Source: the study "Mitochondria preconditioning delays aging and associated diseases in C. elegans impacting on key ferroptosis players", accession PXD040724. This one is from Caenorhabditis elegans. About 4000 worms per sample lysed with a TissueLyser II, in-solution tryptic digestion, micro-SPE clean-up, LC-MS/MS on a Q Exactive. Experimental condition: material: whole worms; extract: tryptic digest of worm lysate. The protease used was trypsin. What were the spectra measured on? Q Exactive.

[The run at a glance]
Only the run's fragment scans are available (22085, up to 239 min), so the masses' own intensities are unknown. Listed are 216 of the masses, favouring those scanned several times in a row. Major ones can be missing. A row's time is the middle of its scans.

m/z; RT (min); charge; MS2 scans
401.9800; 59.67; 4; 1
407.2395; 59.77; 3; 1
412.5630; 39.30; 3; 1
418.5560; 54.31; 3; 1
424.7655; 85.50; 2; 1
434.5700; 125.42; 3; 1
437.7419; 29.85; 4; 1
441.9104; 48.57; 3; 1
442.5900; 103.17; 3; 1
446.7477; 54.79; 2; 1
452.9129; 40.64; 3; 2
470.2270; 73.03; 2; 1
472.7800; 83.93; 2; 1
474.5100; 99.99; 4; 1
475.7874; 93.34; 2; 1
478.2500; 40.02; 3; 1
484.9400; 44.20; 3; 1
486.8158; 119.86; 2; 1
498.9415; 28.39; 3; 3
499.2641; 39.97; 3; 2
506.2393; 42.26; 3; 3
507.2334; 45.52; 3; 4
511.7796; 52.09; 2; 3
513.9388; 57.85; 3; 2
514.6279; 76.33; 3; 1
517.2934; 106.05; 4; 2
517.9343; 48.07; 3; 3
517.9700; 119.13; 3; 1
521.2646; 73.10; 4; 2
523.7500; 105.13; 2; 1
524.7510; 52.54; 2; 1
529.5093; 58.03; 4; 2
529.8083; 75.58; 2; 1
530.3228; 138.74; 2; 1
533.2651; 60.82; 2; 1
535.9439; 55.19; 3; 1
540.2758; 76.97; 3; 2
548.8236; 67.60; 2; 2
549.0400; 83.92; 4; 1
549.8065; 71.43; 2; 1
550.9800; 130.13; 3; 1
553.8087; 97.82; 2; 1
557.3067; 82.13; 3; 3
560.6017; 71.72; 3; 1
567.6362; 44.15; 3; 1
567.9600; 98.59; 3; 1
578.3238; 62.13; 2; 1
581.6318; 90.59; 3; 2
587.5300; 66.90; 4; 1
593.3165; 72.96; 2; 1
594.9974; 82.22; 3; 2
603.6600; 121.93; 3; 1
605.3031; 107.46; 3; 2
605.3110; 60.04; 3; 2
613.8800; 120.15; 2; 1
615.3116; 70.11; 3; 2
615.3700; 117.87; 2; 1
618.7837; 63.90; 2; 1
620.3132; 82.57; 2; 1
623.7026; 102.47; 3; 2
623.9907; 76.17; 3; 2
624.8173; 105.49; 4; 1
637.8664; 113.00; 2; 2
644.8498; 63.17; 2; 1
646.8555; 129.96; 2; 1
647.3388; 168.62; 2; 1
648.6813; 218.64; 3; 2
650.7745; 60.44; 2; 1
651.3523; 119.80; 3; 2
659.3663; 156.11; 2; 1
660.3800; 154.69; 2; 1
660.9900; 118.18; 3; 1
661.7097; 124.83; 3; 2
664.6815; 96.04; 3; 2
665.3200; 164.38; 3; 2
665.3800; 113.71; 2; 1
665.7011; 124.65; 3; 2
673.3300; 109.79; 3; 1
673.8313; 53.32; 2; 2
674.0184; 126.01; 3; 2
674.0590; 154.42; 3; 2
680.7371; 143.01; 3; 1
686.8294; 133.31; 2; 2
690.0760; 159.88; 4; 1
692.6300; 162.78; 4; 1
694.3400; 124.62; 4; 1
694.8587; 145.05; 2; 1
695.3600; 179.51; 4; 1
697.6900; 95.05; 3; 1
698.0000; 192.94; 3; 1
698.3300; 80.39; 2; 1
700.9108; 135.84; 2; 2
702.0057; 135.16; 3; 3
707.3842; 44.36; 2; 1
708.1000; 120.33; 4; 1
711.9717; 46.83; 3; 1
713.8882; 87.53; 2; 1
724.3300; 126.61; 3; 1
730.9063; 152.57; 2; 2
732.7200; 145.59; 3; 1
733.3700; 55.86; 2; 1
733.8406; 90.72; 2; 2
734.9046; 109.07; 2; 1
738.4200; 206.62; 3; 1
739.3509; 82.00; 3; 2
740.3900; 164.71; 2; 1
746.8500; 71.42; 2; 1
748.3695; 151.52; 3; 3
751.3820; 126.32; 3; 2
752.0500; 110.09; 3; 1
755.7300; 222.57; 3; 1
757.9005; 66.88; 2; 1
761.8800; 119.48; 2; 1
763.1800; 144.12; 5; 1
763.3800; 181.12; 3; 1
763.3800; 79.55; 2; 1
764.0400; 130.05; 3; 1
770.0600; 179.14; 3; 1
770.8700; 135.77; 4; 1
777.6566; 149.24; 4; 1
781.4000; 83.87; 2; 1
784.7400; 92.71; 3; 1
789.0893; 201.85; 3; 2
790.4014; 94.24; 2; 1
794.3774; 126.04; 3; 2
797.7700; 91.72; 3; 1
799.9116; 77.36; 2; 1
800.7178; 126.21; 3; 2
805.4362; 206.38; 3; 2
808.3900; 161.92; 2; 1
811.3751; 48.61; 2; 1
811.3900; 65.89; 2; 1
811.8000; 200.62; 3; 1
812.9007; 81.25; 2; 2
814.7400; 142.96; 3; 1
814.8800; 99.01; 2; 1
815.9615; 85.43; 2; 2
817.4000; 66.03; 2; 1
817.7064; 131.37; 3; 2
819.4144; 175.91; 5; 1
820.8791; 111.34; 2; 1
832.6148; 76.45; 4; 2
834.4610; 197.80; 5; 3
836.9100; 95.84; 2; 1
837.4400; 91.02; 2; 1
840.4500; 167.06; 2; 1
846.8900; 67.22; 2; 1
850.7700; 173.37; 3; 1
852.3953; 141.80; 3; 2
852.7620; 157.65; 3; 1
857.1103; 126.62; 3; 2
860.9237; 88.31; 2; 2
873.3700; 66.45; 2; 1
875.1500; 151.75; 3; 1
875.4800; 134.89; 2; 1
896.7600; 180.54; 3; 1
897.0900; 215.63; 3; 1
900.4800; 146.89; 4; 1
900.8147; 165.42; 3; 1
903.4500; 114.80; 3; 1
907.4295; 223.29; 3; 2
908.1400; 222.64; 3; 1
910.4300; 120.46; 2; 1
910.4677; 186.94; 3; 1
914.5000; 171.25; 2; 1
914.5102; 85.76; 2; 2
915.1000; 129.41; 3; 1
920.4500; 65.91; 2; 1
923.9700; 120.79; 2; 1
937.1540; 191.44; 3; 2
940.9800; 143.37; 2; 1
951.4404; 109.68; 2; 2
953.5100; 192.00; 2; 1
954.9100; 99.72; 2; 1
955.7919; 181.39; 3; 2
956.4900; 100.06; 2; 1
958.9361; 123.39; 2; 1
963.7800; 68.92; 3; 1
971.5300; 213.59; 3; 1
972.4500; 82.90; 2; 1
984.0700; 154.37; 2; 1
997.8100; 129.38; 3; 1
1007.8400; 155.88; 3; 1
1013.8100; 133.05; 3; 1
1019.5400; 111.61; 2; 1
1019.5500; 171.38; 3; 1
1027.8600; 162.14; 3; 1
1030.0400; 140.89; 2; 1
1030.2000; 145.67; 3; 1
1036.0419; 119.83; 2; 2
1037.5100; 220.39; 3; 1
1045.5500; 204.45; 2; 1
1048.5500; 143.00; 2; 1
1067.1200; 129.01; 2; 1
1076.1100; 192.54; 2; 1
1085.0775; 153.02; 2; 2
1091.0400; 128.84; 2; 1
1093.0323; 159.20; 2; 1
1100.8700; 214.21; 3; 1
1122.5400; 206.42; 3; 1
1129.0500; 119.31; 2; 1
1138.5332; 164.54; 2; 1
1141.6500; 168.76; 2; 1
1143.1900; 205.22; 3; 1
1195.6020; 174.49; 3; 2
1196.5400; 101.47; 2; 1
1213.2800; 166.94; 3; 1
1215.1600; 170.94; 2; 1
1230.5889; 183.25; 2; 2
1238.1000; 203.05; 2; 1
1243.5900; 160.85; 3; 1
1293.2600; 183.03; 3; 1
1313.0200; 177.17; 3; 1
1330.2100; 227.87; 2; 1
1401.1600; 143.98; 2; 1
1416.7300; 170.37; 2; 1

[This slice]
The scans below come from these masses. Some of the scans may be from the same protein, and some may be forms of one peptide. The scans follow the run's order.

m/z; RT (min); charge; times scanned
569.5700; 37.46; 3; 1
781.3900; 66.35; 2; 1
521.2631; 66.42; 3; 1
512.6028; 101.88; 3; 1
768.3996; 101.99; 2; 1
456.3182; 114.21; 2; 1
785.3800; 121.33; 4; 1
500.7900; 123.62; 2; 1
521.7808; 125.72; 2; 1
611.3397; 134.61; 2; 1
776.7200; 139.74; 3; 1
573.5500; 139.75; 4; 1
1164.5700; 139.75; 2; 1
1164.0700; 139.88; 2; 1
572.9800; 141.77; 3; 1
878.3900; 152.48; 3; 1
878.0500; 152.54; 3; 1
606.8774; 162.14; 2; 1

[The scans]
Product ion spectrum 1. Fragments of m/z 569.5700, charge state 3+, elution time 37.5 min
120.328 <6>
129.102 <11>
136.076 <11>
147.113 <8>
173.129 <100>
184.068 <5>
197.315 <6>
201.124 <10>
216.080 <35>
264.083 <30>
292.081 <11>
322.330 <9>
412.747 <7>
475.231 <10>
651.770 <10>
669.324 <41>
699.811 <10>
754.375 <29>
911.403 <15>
Interpretation: C[+57.0215]MLYNNPDHSPC[+57.0215]AK
Confidence: strong, 90%
Identified fragments:
* 264.08 = a2
* 911.40 = y8
* 292.08 = b2
* 129.10 = y1-H2O
* 136.08 = immonium Y
* 201.12 = y2-NH3
* 699.81 = y12-NH3++
* 651.77 = y11++
* 475.23 = y4
* 147.11 = y1

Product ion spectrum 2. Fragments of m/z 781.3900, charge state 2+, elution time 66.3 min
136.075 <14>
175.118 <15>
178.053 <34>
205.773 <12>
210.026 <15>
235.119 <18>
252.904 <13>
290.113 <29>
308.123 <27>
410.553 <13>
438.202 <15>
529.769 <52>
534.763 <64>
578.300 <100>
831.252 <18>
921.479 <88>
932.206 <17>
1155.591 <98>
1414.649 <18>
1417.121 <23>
Interpretation: YGSVPHGGYGLGLER
Confidence: strong, 90%
Identified fragments:
* 578.30 = y11++
* 1155.59 = y11
* 921.48 = y9
* 529.77 = y10++
* 290.11 = b3-H2O
* 308.12 = b3
* 235.12 = internal PH
* 175.12 = y1
* 136.08 = immonium Y

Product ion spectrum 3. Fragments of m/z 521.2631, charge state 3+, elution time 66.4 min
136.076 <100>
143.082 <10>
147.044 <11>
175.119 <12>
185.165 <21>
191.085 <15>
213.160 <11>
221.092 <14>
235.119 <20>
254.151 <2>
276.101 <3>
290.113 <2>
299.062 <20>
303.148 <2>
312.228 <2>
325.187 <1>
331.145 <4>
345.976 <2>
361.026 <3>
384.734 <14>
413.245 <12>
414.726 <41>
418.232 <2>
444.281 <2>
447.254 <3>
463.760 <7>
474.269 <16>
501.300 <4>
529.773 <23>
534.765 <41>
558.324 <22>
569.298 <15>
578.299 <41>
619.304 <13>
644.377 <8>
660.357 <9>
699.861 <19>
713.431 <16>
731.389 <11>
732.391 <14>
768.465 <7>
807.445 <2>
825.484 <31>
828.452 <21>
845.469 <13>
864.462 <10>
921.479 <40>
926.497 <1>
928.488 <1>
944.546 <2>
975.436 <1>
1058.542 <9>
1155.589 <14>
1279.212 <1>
Same neutral mass as scan 2, in a different charge state and at about the same time. Recurring here: scan 2's y1, y9, y10++, y11 and y11++.
Interpretation: YGSVPHGGYGLGLER
Confidence: very strong, 99%
Identified fragments:
* 136.08 = immonium Y
* 578.30 = y11++
* 921.48 = y9
* 529.77 = y10++
* 235.12 = internal PH
* 699.86 = y14++
* 474.27 = y4
* 569.30 = y11-H2O++
* 221.09 = b2
* 1155.59 = y11
* 175.12 = y1
* 864.46 = y8
* 1058.54 = y10
* 644.38 = y6
* 807.45 = y7
* 290.11 = b3-H2O
* 975.44 = b10

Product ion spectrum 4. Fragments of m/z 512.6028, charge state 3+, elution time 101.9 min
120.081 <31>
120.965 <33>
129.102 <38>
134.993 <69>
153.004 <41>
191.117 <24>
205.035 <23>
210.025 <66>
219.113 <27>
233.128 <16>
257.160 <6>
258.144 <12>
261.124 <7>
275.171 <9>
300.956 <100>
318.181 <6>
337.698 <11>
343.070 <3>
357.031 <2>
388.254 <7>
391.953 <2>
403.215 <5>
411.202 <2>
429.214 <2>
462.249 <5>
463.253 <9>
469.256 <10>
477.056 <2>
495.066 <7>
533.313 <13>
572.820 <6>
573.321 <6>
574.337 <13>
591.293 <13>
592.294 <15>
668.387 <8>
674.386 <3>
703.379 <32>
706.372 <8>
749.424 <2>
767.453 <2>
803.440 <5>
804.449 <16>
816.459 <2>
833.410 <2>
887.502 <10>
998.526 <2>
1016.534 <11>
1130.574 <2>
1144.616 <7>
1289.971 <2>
Interpretation: MPYKEAIEWLQK
Confidence: very strong, 99%
Identified fragments:
* 129.10 = y1-H2O
* 703.38 = y5
* 574.34 = y4
* 258.14 = y2-NH3
* 1016.53 = y8
* 887.50 = y7
* 275.17 = y2
* 388.25 = y3
* 1144.62 = y9
* 257.16 = y2-H2O
* 573.32 = y9++ M+1
* 572.82 = y9++
* 816.46 = y6
* 833.41 = b7
* 998.53 = y8-H2O

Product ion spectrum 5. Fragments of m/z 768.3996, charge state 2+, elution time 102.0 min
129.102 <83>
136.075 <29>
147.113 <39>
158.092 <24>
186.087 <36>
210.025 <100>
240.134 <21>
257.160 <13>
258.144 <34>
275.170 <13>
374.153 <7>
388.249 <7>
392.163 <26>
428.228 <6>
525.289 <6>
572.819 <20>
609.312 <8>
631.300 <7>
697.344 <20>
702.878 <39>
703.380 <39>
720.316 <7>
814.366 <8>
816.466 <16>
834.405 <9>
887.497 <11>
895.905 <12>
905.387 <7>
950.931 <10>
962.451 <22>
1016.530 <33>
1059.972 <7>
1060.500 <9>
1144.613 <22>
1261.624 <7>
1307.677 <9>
Same neutral mass as scan 4, at another charge and at about the same time. Recurring here: scan 4's y2, y3, y5, y6, y7, y8, y9 and y9++.
Interpretation: MPYKEAIEWLQK
Confidence: very strong, 99%
Identified fragments:
* 129.10 = y1-H2O
* 703.38 = y5
* 147.11 = y1
* 702.88 = y11++
* 258.14 = y2-NH3
* 1016.53 = y8
* 136.08 = immonium Y
* 392.16 = b3
* 962.45 = b8
* 1144.61 = y9
* 572.82 = y9++
* 816.47 = y6
* 257.16 = y2-H2O
* 275.17 = y2
* 887.50 = y7
* 1307.68 = y10
* 388.25 = y3
* 374.15 = b3-H2O
* 631.30 = b5-H2O
* 1261.62 = b10
* 428.23 = internal WLQ

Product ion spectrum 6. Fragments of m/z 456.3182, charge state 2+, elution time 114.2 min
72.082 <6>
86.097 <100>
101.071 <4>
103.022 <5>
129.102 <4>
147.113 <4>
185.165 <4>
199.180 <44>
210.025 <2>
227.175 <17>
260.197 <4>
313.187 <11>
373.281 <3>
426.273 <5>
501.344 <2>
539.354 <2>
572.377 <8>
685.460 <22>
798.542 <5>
Interpretation: ILLAQILK
Confidence: very strong, 99%
Identified fragments:
* 86.10 = immonium L/I
* 199.18 = a2
* 685.46 = y6
* 227.18 = b2
* 313.19 = internal LAQ
* 572.38 = y5
* 426.27 = internal LLAQ
* 798.54 = y7
* 260.20 = y2
* 147.11 = y1
* 101.07 = immonium Q
* 129.10 = y1-H2O
* 373.28 = y3
* 539.35 = b5
* 501.34 = y4

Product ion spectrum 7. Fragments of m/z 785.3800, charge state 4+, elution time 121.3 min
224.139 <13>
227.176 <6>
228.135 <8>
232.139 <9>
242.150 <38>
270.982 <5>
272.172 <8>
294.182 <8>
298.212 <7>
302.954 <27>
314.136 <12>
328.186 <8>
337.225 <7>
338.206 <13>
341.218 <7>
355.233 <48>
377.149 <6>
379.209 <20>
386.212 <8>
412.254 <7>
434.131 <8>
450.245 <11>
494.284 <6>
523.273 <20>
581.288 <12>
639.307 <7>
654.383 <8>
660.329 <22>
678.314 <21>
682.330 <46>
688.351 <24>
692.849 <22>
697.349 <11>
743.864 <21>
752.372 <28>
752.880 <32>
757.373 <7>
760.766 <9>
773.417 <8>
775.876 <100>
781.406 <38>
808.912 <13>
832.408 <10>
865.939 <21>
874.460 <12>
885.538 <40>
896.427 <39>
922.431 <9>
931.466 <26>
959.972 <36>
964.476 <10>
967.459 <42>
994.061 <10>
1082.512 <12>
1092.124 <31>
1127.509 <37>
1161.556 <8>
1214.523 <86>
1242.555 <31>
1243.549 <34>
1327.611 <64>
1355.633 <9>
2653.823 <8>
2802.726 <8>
Interpretation: ETTINGVNFDEGMNIQVDTWTLHHNPR
Confidence: strong, 90%
Identified fragments:
* 959.97 = y16++
* 752.88 = y12++ M+1
* 752.37 = y12++
* 931.47 = y15++
* 688.35 = y11++
* 660.33 = y5
* 743.86 = y12-NH3++
* 865.94 = y14++
* 523.27 = y4
* 808.91 = y13++
* 874.46 = y7
* 314.14 = b3-H2O
* 697.35 = b7-H2O
* 272.17 = y2
* 386.21 = y3
* 773.42 = y6
* 341.22 = internal IQV
Probable second peptide in the scan: QLLSC[+57.0215]ADVTMAFGR, charge 2, m/z 784.88; its peaks: y2 232.14, b2 242.15, b3 355.23, y3 379.21, y4 450.25, y5 581.29, y6 682.33, y7 781.41, y8 896.43, y9 967.46, y11 1214.52, y12 1327.61

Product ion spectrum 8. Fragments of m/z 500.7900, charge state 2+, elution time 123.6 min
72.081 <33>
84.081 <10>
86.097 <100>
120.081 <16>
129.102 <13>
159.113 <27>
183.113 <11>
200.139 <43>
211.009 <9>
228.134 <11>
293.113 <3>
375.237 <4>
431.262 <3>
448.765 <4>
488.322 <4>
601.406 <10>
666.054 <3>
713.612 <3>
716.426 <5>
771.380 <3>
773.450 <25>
Interpretation: NLGDLLSLR
Confidence: moderate, 75%
Alternatives: NLDGLVKNK (very weak, 20%)
The fragments do not clearly separate these candidates.
Identified fragments for the leading candidate:
* 86.10 = immonium L/I
* 200.14 = a2
* 773.45 = y7
* 228.13 = b2
* 601.41 = y5
* 716.43 = y6
* 375.24 = y3
* 488.32 = y4

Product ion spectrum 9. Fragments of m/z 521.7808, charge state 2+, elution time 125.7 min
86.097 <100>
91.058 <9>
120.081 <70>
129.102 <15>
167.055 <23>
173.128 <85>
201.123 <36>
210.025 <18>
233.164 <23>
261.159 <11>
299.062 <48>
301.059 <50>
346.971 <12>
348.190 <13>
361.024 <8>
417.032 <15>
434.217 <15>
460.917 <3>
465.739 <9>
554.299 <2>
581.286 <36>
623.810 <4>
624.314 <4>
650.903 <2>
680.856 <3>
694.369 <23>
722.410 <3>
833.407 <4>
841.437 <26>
Interpretation: SLFLFVC[+57.0215]R via the M+1 peak
Confidence: weak, 45%
Alternatives: KYTELFNK (very weak, 10%); none of these (weak, 45%)
The fragments do not clearly separate these candidates.
Identified fragments for the leading candidate:
* 86.10 = immonium L/I
* 173.13 = a2
* 120.08 = immonium F
* 201.12 = b2
* 581.29 = y4
* 841.44 = y6
* 694.37 = y5
* 233.16 = internal LF-CO
* 434.22 = y3
* 348.19 = b3
* 261.16 = internal LF

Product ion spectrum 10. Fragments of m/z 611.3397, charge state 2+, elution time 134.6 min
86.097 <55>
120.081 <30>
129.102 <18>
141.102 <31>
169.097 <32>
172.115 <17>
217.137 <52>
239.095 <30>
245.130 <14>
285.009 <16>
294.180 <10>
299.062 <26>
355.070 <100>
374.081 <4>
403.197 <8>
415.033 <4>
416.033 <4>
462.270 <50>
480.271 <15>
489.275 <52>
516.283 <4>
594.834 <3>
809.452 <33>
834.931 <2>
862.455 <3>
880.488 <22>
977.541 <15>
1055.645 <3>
Interpretation: MLPASFIPAFK
Confidence: very strong, 99%
Identified fragments:
* 86.10 = immonium L/I
* 489.28 = y9++
* 217.14 = a2
* 462.27 = y4
* 809.45 = y7
* 169.10 = internal PA
* 141.10 = internal PA-CO
* 120.08 = immonium F
* 880.49 = y8
* 129.10 = y1-H2O
* 977.54 = y9
* 480.27 = y9-H2O++
* 245.13 = b2
* 294.18 = y2
* 403.20 = internal PASF
* 516.28 = internal PASFI

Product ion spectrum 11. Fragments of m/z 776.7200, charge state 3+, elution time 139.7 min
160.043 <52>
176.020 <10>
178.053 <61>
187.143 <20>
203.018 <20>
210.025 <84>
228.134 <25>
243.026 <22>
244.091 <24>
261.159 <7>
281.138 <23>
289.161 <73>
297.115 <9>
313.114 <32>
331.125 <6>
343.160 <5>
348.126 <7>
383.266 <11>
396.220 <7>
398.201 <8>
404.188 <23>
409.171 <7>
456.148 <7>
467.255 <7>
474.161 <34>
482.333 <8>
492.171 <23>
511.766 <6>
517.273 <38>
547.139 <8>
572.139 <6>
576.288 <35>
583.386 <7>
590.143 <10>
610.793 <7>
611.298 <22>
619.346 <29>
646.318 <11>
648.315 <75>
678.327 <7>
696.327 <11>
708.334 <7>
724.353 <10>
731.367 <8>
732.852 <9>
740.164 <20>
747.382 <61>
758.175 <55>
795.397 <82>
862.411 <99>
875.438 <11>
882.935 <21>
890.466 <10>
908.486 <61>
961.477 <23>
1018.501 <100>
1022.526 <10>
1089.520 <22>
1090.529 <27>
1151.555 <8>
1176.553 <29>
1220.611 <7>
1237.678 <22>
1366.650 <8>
Interpretation: APAGGIDNVLNESAGVDVMLDNR via the M+1 peak
Confidence: very strong, 99%
Identified fragments:
* 1018.50 = y9
* 862.41 = y7
* 795.40 = b9
* 648.32 = y5
* 289.16 = y2
* 908.49 = b10
* 747.38 = y6
* 517.27 = y4
* 313.11 = internal NES-H2O
* 1176.55 = y11
* 1090.53 = y10 M+1
* 228.13 = internal LN
* 244.09 = internal NE
* 404.19 = y3
* 961.48 = y8
* 1089.52 = y10
* 696.33 = b8
* 1022.53 = b11
* 890.47 = b10-H2O
* 1151.56 = b12
* 1366.65 = b15
* 1220.61 = b13-H2O
* 678.33 = b8-H2O
* 467.26 = b6
* 331.13 = internal NES
* 343.16 = internal IDN

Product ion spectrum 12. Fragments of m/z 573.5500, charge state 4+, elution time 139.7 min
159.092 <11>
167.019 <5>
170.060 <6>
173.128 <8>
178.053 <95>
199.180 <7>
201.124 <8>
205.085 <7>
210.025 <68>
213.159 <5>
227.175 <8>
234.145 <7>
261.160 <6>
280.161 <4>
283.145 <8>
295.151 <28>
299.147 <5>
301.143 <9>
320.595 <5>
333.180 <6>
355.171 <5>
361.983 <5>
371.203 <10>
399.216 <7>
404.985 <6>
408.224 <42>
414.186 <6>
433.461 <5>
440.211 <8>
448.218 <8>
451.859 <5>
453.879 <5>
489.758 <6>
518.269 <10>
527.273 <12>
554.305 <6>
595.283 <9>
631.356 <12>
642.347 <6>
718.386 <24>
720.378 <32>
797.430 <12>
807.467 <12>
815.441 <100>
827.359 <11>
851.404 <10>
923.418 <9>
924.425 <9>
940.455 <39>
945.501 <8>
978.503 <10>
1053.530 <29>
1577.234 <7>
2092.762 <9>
Interpretation: WDAKPNDIIIFYPSLFHSK
Confidence: very strong, 99%
Identified fragments:
* 815.44 = y7
* 408.22 = y7++
* 940.46 = b8
* 1053.53 = b9
* 718.39 = y6
* 631.36 = y5
* 527.27 = b9++
* 797.43 = y7-H2O
* 827.36 = b7
* 159.09 = immonium W
* 371.20 = y3
* 978.50 = y8
* 518.27 = y4
* 924.43 = b8-NH3 M+1
* 923.42 = b8-NH3
* 440.21 = internal PNDI
* 173.13 = internal SL-CO
* 227.18 = internal II
* 201.12 = internal SL
* 199.18 = internal II-CO
* 234.15 = y2
* 399.22 = y7-H2O++
* 489.76 = y8++
* 261.16 = internal IF
* 414.19 = b7++

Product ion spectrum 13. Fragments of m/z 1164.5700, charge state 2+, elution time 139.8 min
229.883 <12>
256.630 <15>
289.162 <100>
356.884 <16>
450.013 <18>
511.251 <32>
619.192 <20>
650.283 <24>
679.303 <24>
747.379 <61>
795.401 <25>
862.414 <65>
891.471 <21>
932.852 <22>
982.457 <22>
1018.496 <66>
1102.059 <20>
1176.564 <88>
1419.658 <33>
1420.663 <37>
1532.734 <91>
Interpretation: APAGGIDNVLNESAGVDVMLDNR via the M+1 peak
Confidence: strong, 90%
Identified fragments:
* 289.16 = y2
* 1532.73 = y14
* 1176.56 = y11
* 1018.50 = y9
* 862.41 = y7
* 747.38 = y6
* 1420.66 = y13 M+1
* 1419.66 = y13
* 511.25 = internal PAGGID
* 795.40 = b9
* 679.30 = b8-NH3

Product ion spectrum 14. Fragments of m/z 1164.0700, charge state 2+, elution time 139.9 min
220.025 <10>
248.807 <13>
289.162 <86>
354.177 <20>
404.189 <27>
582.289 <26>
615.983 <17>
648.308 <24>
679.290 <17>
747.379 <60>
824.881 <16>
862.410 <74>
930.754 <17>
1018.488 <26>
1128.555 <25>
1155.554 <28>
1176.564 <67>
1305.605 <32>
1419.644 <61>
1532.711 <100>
Interpretation: APAGGIDNVLNESAGVDVMLDNR
Confidence: very strong, 99%
Identified fragments:
* 1532.71 = y14
* 289.16 = y2
* 862.41 = y7
* 1176.56 = y11
* 1419.64 = y13
* 747.38 = y6
* 1305.61 = y12
* 1155.55 = p-NH3++
* 404.19 = y3
* 582.29 = b7
* 1018.49 = y9
* 1128.56 = y22++
* 648.31 = y5
* 354.18 = b5

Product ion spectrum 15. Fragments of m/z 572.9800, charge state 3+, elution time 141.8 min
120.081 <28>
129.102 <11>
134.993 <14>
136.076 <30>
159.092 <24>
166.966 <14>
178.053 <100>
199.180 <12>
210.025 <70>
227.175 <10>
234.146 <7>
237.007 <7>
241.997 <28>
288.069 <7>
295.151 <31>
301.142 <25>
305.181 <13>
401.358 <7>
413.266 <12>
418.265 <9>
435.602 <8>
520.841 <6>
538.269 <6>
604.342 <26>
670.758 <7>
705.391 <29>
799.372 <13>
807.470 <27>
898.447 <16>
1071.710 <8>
Interpretation: ADTIHGFGVLTWLSAK via the M+1 peak
Confidence: strong, 90%
Identified fragments:
* 705.39 = y6
* 120.08 = immonium F
* 604.34 = y5
* 159.09 = immonium W
* 898.45 = b9
* 799.37 = b8
* 305.18 = y3
* 129.10 = y1-H2O
* 418.27 = y4

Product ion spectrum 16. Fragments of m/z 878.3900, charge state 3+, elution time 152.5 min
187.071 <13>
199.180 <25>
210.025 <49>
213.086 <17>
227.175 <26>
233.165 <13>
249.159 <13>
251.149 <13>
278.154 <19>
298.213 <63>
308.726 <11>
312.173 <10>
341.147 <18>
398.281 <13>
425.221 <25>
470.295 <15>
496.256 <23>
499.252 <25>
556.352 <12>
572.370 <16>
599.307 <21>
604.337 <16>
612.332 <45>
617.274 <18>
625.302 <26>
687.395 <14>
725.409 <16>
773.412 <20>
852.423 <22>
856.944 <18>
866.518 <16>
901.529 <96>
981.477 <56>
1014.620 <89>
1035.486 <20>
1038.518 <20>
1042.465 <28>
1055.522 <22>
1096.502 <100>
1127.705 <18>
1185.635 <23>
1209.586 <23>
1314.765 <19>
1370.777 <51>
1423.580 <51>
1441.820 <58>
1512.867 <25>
Interpretation: KYPMNPDEFDGELDENLEAFMK via the M+1 peak
Confidence: strong, 90%
Identified fragments:
* 1096.50 = y9
* 981.48 = y8
* 1423.58 = b12
* 625.30 = y5
* 425.22 = y3
* 496.26 = y4
* 1209.59 = y10
* 852.42 = y7
* 278.15 = y2
* 617.27 = b5-NH3

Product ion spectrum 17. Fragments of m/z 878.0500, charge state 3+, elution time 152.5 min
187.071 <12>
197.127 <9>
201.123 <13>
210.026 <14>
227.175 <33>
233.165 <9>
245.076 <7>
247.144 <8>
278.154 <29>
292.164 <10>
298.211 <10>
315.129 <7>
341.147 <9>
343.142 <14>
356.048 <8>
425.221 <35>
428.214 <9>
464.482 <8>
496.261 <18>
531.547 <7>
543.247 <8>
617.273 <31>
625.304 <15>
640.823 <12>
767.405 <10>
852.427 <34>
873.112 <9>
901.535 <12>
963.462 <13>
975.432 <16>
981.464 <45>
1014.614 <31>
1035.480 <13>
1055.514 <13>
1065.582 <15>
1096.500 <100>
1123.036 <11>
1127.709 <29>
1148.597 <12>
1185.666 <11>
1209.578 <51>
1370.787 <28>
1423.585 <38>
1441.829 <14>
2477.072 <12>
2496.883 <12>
Interpretation: KYPMNPDEFDGELDENLEAFMK
Confidence: strong, 90%
Identified fragments:
* 1096.50 = y9
* 1209.58 = y10
* 981.46 = y8
* 1423.59 = b12
* 425.22 = y3
* 852.43 = y7
* 617.27 = b5-NH3
* 278.15 = y2
* 496.26 = y4
* 975.43 = b8
* 625.30 = y5
* 343.14 = internal PMN
* 963.46 = y8-H2O
* 187.07 = internal GE
* 292.16 = b2
* 428.21 = internal NLEA
* 245.08 = internal DE

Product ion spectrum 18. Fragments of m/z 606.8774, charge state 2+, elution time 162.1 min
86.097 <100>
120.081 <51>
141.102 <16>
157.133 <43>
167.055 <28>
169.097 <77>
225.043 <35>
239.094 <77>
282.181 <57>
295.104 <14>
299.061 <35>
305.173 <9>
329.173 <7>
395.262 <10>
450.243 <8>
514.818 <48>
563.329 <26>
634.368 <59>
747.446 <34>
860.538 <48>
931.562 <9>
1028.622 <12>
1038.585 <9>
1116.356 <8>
Interpretation: AIPALLAIFQR
Confidence: very strong, 99%
Identified fragments:
* 86.10 = immonium L/I
* 169.10 = internal PA
* 634.37 = y5
* 282.18 = b3
* 120.08 = immonium F
* 860.54 = y7
* 514.82 = y9++
* 157.13 = a2
* 747.45 = y6
* 563.33 = y4
* 141.10 = internal PA-CO
* 1028.62 = y9
* 395.26 = internal IPAL
* 931.56 = y8
* 450.24 = y3

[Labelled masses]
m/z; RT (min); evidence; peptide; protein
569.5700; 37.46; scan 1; C[+57.0215]MLYNNPDHSPC[+57.0215]AK; ndub-10
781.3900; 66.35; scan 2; YGSVPHGGYGLGLER; nars-1
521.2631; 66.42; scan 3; YGSVPHGGYGLGLER; nars-1
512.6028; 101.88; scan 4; MPYKEAIEWLQK; nars-1
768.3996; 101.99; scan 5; MPYKEAIEWLQK; nars-1
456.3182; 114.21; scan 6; ILLAQILK; cyp-13A6
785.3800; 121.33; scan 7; ETTINGVNFDEGMNIQVDTWTLHHNPR; cyp-13A6
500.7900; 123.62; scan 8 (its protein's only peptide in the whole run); NLGDLLSLR (uncertain); UTP--glucose-1-phosphate uridylyltransferase (Q18910), if the peptide is right (rests on one peptide)
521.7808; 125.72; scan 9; SLFLFVC[+57.0215]R via the M+1 peak (only a guess); -
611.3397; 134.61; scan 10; MLPASFIPAFK; cyp-13A6
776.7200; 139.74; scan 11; APAGGIDNVLNESAGVDVMLDNR via the M+1 peak; nars-1
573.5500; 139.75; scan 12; WDAKPNDIIIFYPSLFHSK; C14B9.2
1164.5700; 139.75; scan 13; APAGGIDNVLNESAGVDVMLDNR via the M+1 peak; nars-1
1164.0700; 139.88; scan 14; APAGGIDNVLNESAGVDVMLDNR; nars-1
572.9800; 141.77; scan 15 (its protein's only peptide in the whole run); ADTIHGFGVLTWLSAK via the M+1 peak; lin-66 (rests on one peptide)
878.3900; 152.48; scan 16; KYPMNPDEFDGELDENLEAFMK via the M+1 peak; C14B9.2
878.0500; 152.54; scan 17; KYPMNPDEFDGELDENLEAFMK; C14B9.2
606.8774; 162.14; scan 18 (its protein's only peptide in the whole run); AIPALLAIFQR; lin-66 (rests on one peptide)

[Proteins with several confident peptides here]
- Scans 2, 3, 4, 5, 11, 13 and 14: 3 peptides of Asparagine--tRNA ligase, cytoplasmic (nars-1, Q19722). These scans cover residues 207-229, 388-399 and 505-519 of its 545 residues.
- Scans 6, 7 and 10: 3 peptides of Putative cytochrome P450 CYP13A6 (cyp-13A6, Q27515). These scans cover residues 232-242, 399-425 and 475-482 of its 518 residues.
- Scans 12, 16 and 17: 2 peptides of Probable protein disulfide-isomerase A4 (C14B9.2, P34329). These scans cover residues 318-336 and 456-477 of its 618 residues.
- Scans 15 and 18: 2 peptides of GATA-type domain-containing protein (lin-66, O62020). These scans cover residues 99-114 and 210-220 of its 627 residues.